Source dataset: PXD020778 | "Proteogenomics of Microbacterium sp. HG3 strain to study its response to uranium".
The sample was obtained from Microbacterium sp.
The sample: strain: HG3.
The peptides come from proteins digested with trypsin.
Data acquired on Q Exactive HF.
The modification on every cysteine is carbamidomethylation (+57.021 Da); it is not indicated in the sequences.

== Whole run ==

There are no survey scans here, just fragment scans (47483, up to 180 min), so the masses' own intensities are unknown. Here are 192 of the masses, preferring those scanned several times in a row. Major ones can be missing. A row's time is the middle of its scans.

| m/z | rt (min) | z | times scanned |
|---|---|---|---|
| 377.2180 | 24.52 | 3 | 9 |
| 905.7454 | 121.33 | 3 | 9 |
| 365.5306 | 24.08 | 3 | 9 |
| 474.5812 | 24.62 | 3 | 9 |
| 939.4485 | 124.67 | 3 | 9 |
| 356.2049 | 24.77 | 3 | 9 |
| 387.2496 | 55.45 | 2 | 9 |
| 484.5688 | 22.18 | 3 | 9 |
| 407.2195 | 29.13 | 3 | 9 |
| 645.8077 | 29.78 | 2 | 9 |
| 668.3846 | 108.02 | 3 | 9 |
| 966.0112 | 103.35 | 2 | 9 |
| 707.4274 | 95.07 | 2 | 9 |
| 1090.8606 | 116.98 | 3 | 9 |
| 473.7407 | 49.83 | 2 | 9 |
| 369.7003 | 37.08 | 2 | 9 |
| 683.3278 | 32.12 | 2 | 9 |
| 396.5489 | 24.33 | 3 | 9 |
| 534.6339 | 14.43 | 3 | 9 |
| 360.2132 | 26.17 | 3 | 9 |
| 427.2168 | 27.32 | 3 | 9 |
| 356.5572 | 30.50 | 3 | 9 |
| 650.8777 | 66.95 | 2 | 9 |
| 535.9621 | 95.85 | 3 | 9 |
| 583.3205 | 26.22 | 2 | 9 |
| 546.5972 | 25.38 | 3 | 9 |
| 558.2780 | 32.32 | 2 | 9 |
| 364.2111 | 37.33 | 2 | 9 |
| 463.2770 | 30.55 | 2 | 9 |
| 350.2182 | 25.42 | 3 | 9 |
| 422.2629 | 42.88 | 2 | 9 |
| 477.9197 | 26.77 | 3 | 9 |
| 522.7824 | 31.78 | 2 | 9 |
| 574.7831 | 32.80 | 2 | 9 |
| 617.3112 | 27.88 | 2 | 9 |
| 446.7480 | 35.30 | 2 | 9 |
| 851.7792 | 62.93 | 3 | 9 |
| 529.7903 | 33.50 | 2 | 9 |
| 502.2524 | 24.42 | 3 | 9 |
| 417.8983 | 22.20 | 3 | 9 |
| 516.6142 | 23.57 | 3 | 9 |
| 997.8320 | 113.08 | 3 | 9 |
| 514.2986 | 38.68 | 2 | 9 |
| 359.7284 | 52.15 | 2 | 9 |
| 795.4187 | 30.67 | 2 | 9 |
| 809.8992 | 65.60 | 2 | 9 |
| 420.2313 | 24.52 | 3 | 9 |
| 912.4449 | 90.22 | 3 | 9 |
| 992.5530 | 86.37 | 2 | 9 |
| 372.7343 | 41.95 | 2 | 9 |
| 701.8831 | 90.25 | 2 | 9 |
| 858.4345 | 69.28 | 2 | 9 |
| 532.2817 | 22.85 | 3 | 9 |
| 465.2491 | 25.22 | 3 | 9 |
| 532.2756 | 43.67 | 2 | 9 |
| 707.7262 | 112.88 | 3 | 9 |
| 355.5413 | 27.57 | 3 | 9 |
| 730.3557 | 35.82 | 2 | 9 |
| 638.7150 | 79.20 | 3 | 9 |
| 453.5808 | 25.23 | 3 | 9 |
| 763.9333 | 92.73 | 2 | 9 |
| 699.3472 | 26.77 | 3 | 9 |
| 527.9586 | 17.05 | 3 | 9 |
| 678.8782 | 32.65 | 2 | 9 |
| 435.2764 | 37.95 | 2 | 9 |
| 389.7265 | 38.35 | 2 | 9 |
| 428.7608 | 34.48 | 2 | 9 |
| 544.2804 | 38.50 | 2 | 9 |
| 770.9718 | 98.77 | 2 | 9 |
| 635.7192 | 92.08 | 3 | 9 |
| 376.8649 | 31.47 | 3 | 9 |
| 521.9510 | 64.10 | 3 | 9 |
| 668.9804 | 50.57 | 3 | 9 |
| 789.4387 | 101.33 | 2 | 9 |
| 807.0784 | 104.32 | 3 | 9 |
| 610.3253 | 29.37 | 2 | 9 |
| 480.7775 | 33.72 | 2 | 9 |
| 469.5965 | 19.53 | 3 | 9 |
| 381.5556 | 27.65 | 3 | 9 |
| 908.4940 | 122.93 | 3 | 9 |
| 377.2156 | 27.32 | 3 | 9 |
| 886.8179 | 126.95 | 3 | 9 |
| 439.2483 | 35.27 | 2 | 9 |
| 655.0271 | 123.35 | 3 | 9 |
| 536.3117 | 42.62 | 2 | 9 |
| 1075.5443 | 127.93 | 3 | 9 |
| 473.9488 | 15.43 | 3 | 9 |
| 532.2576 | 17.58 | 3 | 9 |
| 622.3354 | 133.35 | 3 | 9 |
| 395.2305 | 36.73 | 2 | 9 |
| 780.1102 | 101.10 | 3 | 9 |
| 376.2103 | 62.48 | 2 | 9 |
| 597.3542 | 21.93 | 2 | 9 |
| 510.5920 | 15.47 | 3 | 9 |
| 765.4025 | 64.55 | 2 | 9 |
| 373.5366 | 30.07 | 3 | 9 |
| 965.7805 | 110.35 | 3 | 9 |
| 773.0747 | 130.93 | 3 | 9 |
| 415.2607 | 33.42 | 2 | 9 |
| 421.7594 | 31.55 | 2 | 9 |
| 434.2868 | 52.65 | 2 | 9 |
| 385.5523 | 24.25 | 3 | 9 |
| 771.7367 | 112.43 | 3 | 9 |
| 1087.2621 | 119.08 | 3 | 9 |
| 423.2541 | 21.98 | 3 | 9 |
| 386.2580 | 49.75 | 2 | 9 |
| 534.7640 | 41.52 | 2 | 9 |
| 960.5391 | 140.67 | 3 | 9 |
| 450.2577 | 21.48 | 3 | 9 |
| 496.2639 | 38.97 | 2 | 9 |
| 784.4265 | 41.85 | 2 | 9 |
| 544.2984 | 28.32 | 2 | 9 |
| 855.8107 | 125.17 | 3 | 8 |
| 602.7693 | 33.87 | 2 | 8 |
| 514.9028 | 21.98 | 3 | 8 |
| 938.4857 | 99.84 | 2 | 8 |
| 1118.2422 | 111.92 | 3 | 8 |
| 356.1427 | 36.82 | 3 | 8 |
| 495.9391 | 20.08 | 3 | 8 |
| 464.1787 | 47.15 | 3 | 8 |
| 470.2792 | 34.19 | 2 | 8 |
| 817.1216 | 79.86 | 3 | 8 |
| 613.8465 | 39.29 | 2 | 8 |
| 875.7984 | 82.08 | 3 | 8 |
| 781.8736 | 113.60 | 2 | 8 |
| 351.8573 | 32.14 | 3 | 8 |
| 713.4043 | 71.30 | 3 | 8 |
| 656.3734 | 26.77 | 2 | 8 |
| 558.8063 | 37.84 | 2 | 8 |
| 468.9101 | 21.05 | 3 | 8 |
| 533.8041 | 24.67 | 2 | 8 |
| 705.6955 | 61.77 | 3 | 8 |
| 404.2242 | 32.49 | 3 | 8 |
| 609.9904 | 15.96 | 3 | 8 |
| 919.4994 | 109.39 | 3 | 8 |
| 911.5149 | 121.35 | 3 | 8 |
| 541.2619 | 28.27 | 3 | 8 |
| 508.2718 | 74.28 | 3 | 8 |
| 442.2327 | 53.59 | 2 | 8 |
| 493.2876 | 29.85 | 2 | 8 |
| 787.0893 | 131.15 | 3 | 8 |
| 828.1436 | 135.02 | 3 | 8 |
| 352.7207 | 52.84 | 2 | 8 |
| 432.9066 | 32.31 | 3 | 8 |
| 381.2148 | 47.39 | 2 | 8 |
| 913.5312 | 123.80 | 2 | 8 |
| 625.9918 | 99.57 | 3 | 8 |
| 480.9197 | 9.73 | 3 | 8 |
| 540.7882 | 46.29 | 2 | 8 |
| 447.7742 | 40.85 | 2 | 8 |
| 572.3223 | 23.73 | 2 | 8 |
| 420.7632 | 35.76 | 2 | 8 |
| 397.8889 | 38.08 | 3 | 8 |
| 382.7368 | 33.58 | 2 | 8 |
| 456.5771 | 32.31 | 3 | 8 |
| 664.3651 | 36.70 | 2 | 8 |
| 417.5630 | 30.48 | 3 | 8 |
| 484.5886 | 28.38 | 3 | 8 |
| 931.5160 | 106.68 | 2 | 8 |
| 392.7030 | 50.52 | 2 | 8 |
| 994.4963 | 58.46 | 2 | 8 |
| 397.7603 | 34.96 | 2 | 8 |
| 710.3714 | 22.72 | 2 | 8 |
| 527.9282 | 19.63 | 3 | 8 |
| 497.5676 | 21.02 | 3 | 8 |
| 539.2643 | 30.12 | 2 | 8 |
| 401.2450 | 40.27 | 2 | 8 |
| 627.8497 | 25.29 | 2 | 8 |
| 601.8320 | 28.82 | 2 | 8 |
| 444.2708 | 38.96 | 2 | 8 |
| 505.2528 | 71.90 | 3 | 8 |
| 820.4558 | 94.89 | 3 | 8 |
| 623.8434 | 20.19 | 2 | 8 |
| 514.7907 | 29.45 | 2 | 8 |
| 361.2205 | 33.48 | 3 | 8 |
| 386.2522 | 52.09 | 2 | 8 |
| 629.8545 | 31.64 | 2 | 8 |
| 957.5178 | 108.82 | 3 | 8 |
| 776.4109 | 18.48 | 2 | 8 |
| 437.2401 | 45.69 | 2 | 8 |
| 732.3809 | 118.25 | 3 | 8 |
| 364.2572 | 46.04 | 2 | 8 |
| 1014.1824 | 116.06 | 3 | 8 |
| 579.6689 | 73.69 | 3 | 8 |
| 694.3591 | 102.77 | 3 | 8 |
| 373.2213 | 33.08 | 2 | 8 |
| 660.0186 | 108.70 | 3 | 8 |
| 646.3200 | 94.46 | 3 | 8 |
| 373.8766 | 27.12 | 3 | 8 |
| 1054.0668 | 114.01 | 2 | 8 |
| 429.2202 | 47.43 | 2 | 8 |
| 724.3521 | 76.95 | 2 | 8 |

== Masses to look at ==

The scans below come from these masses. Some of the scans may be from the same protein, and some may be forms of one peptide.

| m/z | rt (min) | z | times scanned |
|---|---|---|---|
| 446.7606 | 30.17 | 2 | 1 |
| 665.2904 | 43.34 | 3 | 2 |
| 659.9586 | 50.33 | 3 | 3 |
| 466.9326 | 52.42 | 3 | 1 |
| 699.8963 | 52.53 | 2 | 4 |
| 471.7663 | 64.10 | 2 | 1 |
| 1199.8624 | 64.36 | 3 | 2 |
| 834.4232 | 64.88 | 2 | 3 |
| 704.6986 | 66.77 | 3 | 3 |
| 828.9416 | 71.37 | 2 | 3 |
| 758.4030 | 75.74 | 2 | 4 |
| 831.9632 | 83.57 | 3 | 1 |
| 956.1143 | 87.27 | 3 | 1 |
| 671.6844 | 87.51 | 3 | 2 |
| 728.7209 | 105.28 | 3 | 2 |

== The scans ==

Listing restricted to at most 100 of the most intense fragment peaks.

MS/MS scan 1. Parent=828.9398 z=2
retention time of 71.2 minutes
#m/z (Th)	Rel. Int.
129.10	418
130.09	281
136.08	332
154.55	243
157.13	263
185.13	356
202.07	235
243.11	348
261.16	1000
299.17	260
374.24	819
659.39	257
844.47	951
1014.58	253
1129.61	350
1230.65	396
Proposed peptide: IANQTDGLGQWVLNK
P(correct): 0.99
Fragment assignments:
y2: 261.16
y3: 374.24
y5: 659.39
y7: 844.47
y9: 1014.58
y10: 1129.61
y11: 1230.65
b2: 185.13
b3: 299.17
y1-H2O: 129.10
y1-NH3: 130.09
a2: 157.13
internal NQ: 243.11

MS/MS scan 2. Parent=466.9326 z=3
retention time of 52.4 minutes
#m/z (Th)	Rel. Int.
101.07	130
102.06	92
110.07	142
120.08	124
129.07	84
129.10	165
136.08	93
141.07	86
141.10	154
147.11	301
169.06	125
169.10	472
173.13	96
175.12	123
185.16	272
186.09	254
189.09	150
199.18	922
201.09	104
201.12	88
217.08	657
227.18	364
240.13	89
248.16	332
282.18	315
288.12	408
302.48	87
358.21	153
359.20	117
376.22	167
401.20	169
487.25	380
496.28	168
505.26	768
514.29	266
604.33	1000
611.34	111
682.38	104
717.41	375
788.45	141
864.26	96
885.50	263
Proposed peptide: LLSEAPALVEQTK
P(correct): 0.99
Fragment assignments:
y1: 147.11
y2: 248.16
y3: 376.22
y4: 505.26
y5: 604.33
y6: 717.41
y7: 788.45
y8: 885.50
b2: 227.18
b5: 514.29
b6: 611.34
b7: 682.38
y1-H2O: 129.10
y3-H2O: 358.21
y3-NH3: 359.20
y4-H2O: 487.25
b5-H2O: 496.28
a2: 199.18
internal AP-CO: 141.10
internal AP: 169.10
internal LS-CO: 173.13
internal SE-CO: 189.09
internal EA: 201.09
internal LS: 201.12
internal SE: 217.08
internal PAL: 282.18
internal SEA: 288.12
internal LSEA: 401.20
Imm-Q: 101.07
Imm-E: 102.06

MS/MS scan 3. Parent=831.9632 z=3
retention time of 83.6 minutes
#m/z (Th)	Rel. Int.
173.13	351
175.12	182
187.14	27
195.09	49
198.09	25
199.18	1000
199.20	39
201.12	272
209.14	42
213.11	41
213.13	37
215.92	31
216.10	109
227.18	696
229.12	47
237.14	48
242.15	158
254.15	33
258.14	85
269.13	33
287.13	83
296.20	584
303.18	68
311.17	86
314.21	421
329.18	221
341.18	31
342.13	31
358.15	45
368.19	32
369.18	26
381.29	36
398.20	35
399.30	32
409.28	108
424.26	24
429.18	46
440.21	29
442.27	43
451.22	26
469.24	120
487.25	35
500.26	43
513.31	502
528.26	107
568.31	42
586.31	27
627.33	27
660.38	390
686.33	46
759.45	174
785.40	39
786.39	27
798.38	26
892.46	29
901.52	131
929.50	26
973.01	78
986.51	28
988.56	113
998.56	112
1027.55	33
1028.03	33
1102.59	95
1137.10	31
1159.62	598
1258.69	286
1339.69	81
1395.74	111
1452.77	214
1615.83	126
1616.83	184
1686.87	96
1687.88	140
Proposed peptide: unassigned

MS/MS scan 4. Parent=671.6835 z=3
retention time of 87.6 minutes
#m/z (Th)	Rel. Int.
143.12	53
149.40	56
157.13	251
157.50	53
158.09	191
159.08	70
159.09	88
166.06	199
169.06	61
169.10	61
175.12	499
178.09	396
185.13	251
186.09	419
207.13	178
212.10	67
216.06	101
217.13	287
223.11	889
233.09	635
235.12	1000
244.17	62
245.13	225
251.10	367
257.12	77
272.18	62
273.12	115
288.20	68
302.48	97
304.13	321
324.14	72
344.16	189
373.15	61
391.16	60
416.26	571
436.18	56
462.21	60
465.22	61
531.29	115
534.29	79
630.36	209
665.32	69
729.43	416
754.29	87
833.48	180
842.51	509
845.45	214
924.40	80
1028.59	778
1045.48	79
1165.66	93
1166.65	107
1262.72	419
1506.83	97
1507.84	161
Proposed peptide: YSANAPFPHWIVVDLQR
P(correct): 0.99
Fragment assignments:
y1: 175.12
y3: 416.26
y4: 531.29
y5: 630.36
y6: 729.43
y7: 842.51
y8: 1028.59
y9: 1165.66
y12: 1506.83
b2: 251.10
b4: 436.18
y1-NH3: 158.09
b2-H2O: 233.09
b3-H2O: 304.13
a2: 223.11
internal SA: 159.08
internal AP: 169.10
internal AN: 186.09
internal PH-CO: 207.13
internal PF-CO: 217.13
internal PH: 235.12
internal PF: 245.13
internal ANA: 257.12
internal SAN: 273.12
internal HW: 324.14
internal SANA: 344.16
internal PHWI: 534.29
internal PFPHW: 665.32
Imm-W: 159.09
y12+i: 1507.84

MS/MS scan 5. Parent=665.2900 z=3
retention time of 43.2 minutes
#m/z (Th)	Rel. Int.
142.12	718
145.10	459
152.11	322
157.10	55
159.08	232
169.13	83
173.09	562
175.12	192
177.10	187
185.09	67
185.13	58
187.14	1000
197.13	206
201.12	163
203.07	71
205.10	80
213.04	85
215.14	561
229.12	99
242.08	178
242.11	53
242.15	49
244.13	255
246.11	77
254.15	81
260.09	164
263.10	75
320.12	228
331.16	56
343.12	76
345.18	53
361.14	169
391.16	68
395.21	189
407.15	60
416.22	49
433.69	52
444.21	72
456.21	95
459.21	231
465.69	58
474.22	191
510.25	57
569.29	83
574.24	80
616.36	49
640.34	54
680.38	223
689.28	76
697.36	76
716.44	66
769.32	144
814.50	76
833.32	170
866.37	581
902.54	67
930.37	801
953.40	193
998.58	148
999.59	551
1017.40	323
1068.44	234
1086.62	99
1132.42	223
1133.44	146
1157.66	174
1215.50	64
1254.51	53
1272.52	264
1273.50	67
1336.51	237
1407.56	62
Proposed peptide: LTGSDLAGFDSPGSDDHM[Oxidation]R
P(correct): 0.99
Fragment assignments:
y1: 175.12
y3: 459.21
y4: 574.24
y7: 833.32
y8: 930.37
y8^2: 465.69
y9: 1017.40
y10: 1132.42
y12: 1336.51
y13: 1407.56
b2: 215.14
b5: 474.22
y3-CH4SO: 395.21
y4-CH4SO: 510.25
y7-CH4SO: 769.32
y8-CH4SO: 866.37
y8-CH4SO^2: 433.69
y9-CH4SO: 953.40
y10-CH4SO: 1068.44
y11-CH4SO: 1215.50
y12-CH4SO: 1272.52
b2-H2O: 197.13
b3-H2O: 254.15
b5-H2O: 456.21
b6-H2O: 569.29
b8-H2O: 697.36
a2: 187.14
internal GSD-H2O: 242.08
internal SPG: 242.11
internal LAG: 242.15
internal TGS: 246.11
internal GSD: 260.09
internal GFD: 320.12
internal TGSD: 361.14
internal AGFD: 391.16
internal GFDS: 407.15
Probably co-isolated: TAASPSVVVIEAGK, charge 2, m/z 664.88; its peaks: b2 173.09, b3 244.13, b4 331.16, y6 616.36, y8 814.50, y10 998.58

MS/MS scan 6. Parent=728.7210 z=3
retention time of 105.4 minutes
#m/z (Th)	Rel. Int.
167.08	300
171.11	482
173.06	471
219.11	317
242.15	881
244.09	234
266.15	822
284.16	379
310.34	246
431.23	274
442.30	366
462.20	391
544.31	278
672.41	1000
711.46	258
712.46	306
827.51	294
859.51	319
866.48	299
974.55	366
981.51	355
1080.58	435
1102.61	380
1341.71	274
Proposed peptide: N[Deamidated]GAFAVPSVFIVDGHPLSSLR
P(correct): 0.90
Fragment assignments:
y6: 672.41
y8: 866.48
y9: 981.51
y10: 1080.58
b2: 173.06
b3: 244.09
b5: 462.20
internal VPS-H2O: 266.15
internal VPS: 284.16
internal PSVF: 431.23

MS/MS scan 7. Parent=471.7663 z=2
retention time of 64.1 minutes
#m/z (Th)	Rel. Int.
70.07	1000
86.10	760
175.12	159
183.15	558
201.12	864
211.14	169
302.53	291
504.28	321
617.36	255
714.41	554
Proposed peptide: DLPLSELR
P(correct): 0.99
Fragment assignments:
y1: 175.12
y4: 504.28
y5: 617.36
y6: 714.41
a2: 201.12
internal LP-CO: 183.15
internal LP: 211.14
Imm-P: 70.07
Imm-L/I: 86.10

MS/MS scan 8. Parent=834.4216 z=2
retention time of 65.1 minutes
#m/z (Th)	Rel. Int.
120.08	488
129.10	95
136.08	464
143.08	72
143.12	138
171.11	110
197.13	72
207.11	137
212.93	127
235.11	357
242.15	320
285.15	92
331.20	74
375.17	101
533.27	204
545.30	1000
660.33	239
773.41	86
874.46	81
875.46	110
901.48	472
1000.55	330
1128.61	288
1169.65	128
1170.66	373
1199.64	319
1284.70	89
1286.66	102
Proposed peptide: YAFSAQVQIDPTATR
P(correct): 0.99
Fragment assignments:
y5: 545.30
y6: 660.33
y7: 773.41
y8: 901.48
y9: 1000.55
y10: 1128.61
y11: 1199.64
y12: 1286.66
b2: 235.11
a2: 207.11
internal QI: 242.15
Imm-F: 120.08
Imm-Y: 136.08

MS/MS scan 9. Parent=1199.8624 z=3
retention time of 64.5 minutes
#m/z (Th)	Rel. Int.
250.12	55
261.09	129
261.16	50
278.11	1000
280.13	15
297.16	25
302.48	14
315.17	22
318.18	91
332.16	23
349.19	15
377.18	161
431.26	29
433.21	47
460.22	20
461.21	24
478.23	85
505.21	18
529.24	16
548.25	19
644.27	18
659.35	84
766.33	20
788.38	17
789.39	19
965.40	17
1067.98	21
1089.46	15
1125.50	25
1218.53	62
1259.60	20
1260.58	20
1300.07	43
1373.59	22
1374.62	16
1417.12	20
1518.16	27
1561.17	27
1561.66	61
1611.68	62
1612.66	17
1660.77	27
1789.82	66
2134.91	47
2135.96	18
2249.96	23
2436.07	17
Proposed peptide: YNVTSNSSFYSVDSEEGAWNTGREEEGGNLGNK
P(correct): 0.90
Fragment assignments:
y2: 261.16
y3: 318.18
y4: 431.26
y7: 659.35
y8: 788.38
y12: 1259.60
y15: 1660.77
b2: 278.11
b3: 377.18
b4: 478.23
b7: 766.33
b2-NH3: 261.09
b4-H2O: 460.22
b4-NH3: 461.21
a2: 250.12
a3: 349.19
internal NVT-H2O: 297.16
internal NVT: 315.17

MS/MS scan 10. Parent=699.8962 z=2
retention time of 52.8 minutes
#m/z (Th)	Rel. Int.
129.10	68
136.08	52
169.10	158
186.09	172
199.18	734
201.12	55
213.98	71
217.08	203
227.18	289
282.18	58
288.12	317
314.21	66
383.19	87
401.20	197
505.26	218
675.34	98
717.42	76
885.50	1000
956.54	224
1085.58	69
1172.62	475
Same neutral mass as scan 2, in a different charge state and at about the same time. Shared peaks include scan 2's b2, y4, y6 and y8.
Proposed peptide: LLSEAPALVEQTK
P(correct): 0.99
Fragment assignments:
y4: 505.26
y6: 717.42
y8: 885.50
y9: 956.54
y10: 1085.58
y11: 1172.62
b2: 227.18
b3: 314.21
y1-H2O: 129.10
a2: 199.18
internal AP: 169.10
internal LS: 201.12
internal SE: 217.08
internal PAL: 282.18
internal SEA: 288.12
internal LSEA: 401.20

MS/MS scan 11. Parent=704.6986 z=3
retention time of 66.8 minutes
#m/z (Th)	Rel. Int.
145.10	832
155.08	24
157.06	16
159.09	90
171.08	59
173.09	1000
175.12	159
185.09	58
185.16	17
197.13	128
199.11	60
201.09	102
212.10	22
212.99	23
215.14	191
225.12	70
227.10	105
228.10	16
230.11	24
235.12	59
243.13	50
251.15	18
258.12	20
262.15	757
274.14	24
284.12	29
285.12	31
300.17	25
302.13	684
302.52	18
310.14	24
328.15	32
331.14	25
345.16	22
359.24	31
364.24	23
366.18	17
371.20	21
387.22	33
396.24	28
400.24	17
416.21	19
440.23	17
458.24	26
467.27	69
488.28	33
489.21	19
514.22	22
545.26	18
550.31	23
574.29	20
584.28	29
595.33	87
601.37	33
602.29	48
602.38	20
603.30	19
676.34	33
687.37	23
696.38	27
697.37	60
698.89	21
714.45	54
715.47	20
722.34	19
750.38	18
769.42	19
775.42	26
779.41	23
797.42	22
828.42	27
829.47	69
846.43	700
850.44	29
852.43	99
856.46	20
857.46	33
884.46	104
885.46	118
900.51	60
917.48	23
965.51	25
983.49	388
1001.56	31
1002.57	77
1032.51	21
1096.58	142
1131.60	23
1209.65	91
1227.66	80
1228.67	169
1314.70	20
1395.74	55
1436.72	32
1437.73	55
Proposed peptide: TAEIGSSAWLIHPTTAVDSR
P(correct): 0.99
Fragment assignments:
y1: 175.12
y2: 262.15
y8: 846.43
y9: 983.49
y10: 1096.58
y11: 1209.65
y12: 1395.74
b2: 173.09
b3: 302.13
y4-H2O: 458.24
y4-NH3^2: 230.11
y8-H2O: 828.42
b2-H2O: 155.08
b3-H2O: 284.12
a2: 145.10
internal PT: 199.11
internal AE: 201.09
internal EI-CO: 215.14
internal EI-H2O: 225.12
internal HP: 235.12
internal EI: 243.13
internal IH: 251.15
internal AW: 258.12
internal TTA: 274.14
internal WL: 300.17
internal SAW: 345.16
internal LIH: 364.24
internal WLIH: 550.31
Imm-W: 159.09
Probably co-isolated: TAGFDAAVFEGPAR, charge 2, m/z 704.85; its peaks: y6 676.34, y7 775.42, y9 917.48, y10 1032.51

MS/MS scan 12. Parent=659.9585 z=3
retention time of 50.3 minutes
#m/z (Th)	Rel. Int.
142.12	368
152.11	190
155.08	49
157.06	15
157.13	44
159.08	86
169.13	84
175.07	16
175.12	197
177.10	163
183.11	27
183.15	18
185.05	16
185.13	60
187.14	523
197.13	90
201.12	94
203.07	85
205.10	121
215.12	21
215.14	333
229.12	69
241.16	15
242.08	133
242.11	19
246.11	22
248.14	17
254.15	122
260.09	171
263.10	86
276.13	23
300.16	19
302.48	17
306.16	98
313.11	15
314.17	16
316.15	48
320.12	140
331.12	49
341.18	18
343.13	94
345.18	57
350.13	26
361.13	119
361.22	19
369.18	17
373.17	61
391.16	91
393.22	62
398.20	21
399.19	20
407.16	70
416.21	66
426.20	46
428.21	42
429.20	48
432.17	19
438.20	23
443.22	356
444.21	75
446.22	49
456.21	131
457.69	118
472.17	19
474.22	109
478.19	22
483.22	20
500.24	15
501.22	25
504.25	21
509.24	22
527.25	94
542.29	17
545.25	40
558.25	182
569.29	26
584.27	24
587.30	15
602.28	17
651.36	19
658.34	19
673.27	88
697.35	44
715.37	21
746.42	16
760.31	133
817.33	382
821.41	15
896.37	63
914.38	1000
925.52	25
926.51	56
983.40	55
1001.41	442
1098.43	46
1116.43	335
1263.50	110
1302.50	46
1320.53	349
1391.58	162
Compared with scan 5, the neutral mass is about 15.99 Da lighter. Recurring here: that scan's b2, b5 and y1. Moved by the same mass, divided by the ion's charge: scan 5's y3 to 443.22, y4 to 558.25, y7 to 817.33, y8 to 914.38, y8^2 to 457.69.
Proposed peptide: LTGSDLAGFDSPGSDDHMR
P(correct): 0.99
Fragment assignments:
y1: 175.12
y2: 306.16
y3: 443.22
y4: 558.25
y5: 673.27
y6: 760.31
y7: 817.33
y8: 914.38
y8^2: 457.69
y9: 1001.41
y10: 1116.43
y11: 1263.50
y12: 1320.53
b2: 215.14
b5: 474.22
b6: 587.30
b7: 658.34
b8: 715.37
y3-NH3: 426.20
y8-H2O: 896.37
y9-H2O: 983.40
y10-H2O: 1098.43
b2-H2O: 197.13
b3-H2O: 254.15
b4-H2O: 341.18
b5-H2O: 456.21
b6-H2O: 569.29
b8-H2O: 697.35
a2: 187.14
a5: 446.22
internal PG: 155.08
internal LA-CO: 157.13
internal TG: 159.08
internal SD-CO: 175.07
internal GF-CO: 177.10
internal SD-H2O: 185.05
internal LA: 185.13
internal DL-CO: 201.12
internal SD: 203.07
internal GF: 205.10
internal DL: 229.12
internal GSD-H2O: 242.08
internal TGS: 246.11
internal GSD: 260.09
internal FD: 263.10
internal AGF: 276.13
internal DLA: 300.16
internal SDL: 316.15
internal GFD: 320.12
internal FDS: 350.13
internal TGSD: 361.13
internal GSDL: 373.17
internal AGFD: 391.16
internal GFDS: 407.16
internal PGSDD: 472.17

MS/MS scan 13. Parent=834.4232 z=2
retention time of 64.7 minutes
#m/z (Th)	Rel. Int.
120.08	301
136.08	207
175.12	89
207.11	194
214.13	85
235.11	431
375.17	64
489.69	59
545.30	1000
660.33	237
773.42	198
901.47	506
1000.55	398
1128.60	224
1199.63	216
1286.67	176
The same precursor as scan 8 and at about the same time. The peaks in common include that scan's y5, y6, y7, y8, y9, y10, y11 and y12.
Proposed peptide: YAFSAQVQIDPTATR
P(correct): 0.99
Fragment assignments:
y1: 175.12
y5: 545.30
y6: 660.33
y7: 773.42
y8: 901.47
y9: 1000.55
y10: 1128.60
y11: 1199.63
y12: 1286.67
b2: 235.11
a2: 207.11
Imm-F: 120.08
Imm-Y: 136.08

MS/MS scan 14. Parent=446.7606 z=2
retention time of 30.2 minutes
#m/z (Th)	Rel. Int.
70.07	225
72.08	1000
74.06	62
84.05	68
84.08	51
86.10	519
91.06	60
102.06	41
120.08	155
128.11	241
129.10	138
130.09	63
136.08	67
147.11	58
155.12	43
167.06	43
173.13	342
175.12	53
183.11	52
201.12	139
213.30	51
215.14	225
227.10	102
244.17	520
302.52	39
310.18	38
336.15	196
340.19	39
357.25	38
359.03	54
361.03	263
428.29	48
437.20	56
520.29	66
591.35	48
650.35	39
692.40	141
Proposed peptide: VTTYALPK
P(correct): 0.99
Fragment assignments:
y1: 147.11
y2: 244.17
y3: 357.25
y4: 428.29
y5: 591.35
y6: 692.40
b2: 201.12
y1-H2O: 129.10
y1-NH3: 130.09
b2-H2O: 183.11
a2: 173.13
internal TYA: 336.15
internal TTYA: 437.20
Imm-P: 70.07
Imm-V: 72.08
Imm-T: 74.06
Imm-K-NH3: 84.08
Imm-L/I: 86.10
Imm-Y: 136.08

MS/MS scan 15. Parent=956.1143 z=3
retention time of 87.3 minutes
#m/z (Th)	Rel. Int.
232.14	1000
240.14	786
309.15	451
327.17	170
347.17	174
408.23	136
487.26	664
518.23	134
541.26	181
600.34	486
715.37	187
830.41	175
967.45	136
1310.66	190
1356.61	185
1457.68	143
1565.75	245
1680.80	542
Proposed peptide: PAASVDYALEYGTATIEM[Oxidation]HDDLPAGSR
P(correct): 0.90
Fragment assignments:
y5: 487.26
y6: 600.34
y7: 715.37
y8: 830.41
y9: 967.45
y12: 1356.61
y13: 1457.68
b3: 240.14
b4: 327.17
b6: 541.26
y15-CH4SO: 1565.75
b4-H2O: 309.15
b5-H2O: 408.23

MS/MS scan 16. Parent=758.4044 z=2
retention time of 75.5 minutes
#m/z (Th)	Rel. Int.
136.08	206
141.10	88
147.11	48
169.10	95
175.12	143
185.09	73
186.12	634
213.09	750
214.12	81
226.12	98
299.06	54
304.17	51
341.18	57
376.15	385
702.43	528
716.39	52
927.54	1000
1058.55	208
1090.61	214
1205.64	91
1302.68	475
Proposed peptide: NVPDYPQPGIIFR
P(correct): 0.99
Fragment assignments:
y1: 175.12
y6: 702.43
y8: 927.54
y9: 1090.61
y10: 1205.64
y11: 1302.68
b2: 214.12
a2: 186.12
internal PD-CO: 185.09
internal PD: 213.09
internal PQ: 226.12
internal PDY: 376.15
Imm-Y: 136.08

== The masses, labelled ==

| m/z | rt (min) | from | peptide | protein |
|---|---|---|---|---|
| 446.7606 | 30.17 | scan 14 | VTTYALPK | Endo-alpha-N-acetylgalactosaminidase (A0AAD3ZXP0) |
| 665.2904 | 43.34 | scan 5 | LTGSDLAGFDSPGSDDHM[Oxidation]R | Siderophore-interacting protein (A0AAJ6ARZ1) |
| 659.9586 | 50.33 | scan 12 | LTGSDLAGFDSPGSDDHMR | Siderophore-interacting protein (A0AAJ6ARZ1) |
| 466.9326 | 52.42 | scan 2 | LLSEAPALVEQTK | - |
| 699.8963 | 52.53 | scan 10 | LLSEAPALVEQTK | - |
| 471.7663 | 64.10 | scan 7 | DLPLSELR | - |
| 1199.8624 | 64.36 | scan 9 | YNVTSNSSFYSVDSEEGAWNTGREEEGGNLGNK | - |
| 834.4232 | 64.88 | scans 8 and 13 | YAFSAQVQIDPTATR | Endo-alpha-N-acetylgalactosaminidase (A0AAD3ZXP0) |
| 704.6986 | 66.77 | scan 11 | TAEIGSSAWLIHPTTAVDSR | Endo-alpha-N-acetylgalactosaminidase (A0AAD3ZXP0) |
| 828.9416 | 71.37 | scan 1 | IANQTDGLGQWVLNK | Endo-alpha-N-acetylgalactosaminidase (A0AAD3ZXP0) |
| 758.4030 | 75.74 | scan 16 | NVPDYPQPGIIFR | apt |
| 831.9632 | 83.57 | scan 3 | unlabelled | - |
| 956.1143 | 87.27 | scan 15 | PAASVDYALEYGTATIEM[Oxidation]HDDLPAGSR | apt |
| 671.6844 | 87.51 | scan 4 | YSANAPFPHWIVVDLQR | Endo-alpha-N-acetylgalactosaminidase (A0AAD3ZXP0) |
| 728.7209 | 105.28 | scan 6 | N[Deamidated]GAFAVPSVFIVDGHPLSSLR | - |

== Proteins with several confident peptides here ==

- Scans 1, 4, 8, 11, 13 and 14: 5 peptides of Endo-alpha-N-acetylgalactosaminidase (F6W70_11765, A0AAD3ZXP0, Microbacterium maritypicum). These scans cover residues 85-101, 409-436, 503-517 and 944-958 of its 1725 residues.
- Scans 15 and 16: 2 peptides of Adenine phosphoribosyltransferase (apt, A0A4Y4B4T3, Microbacterium maritypicum). These scans cover residues 36-48 and 112-138 of its 194 residues.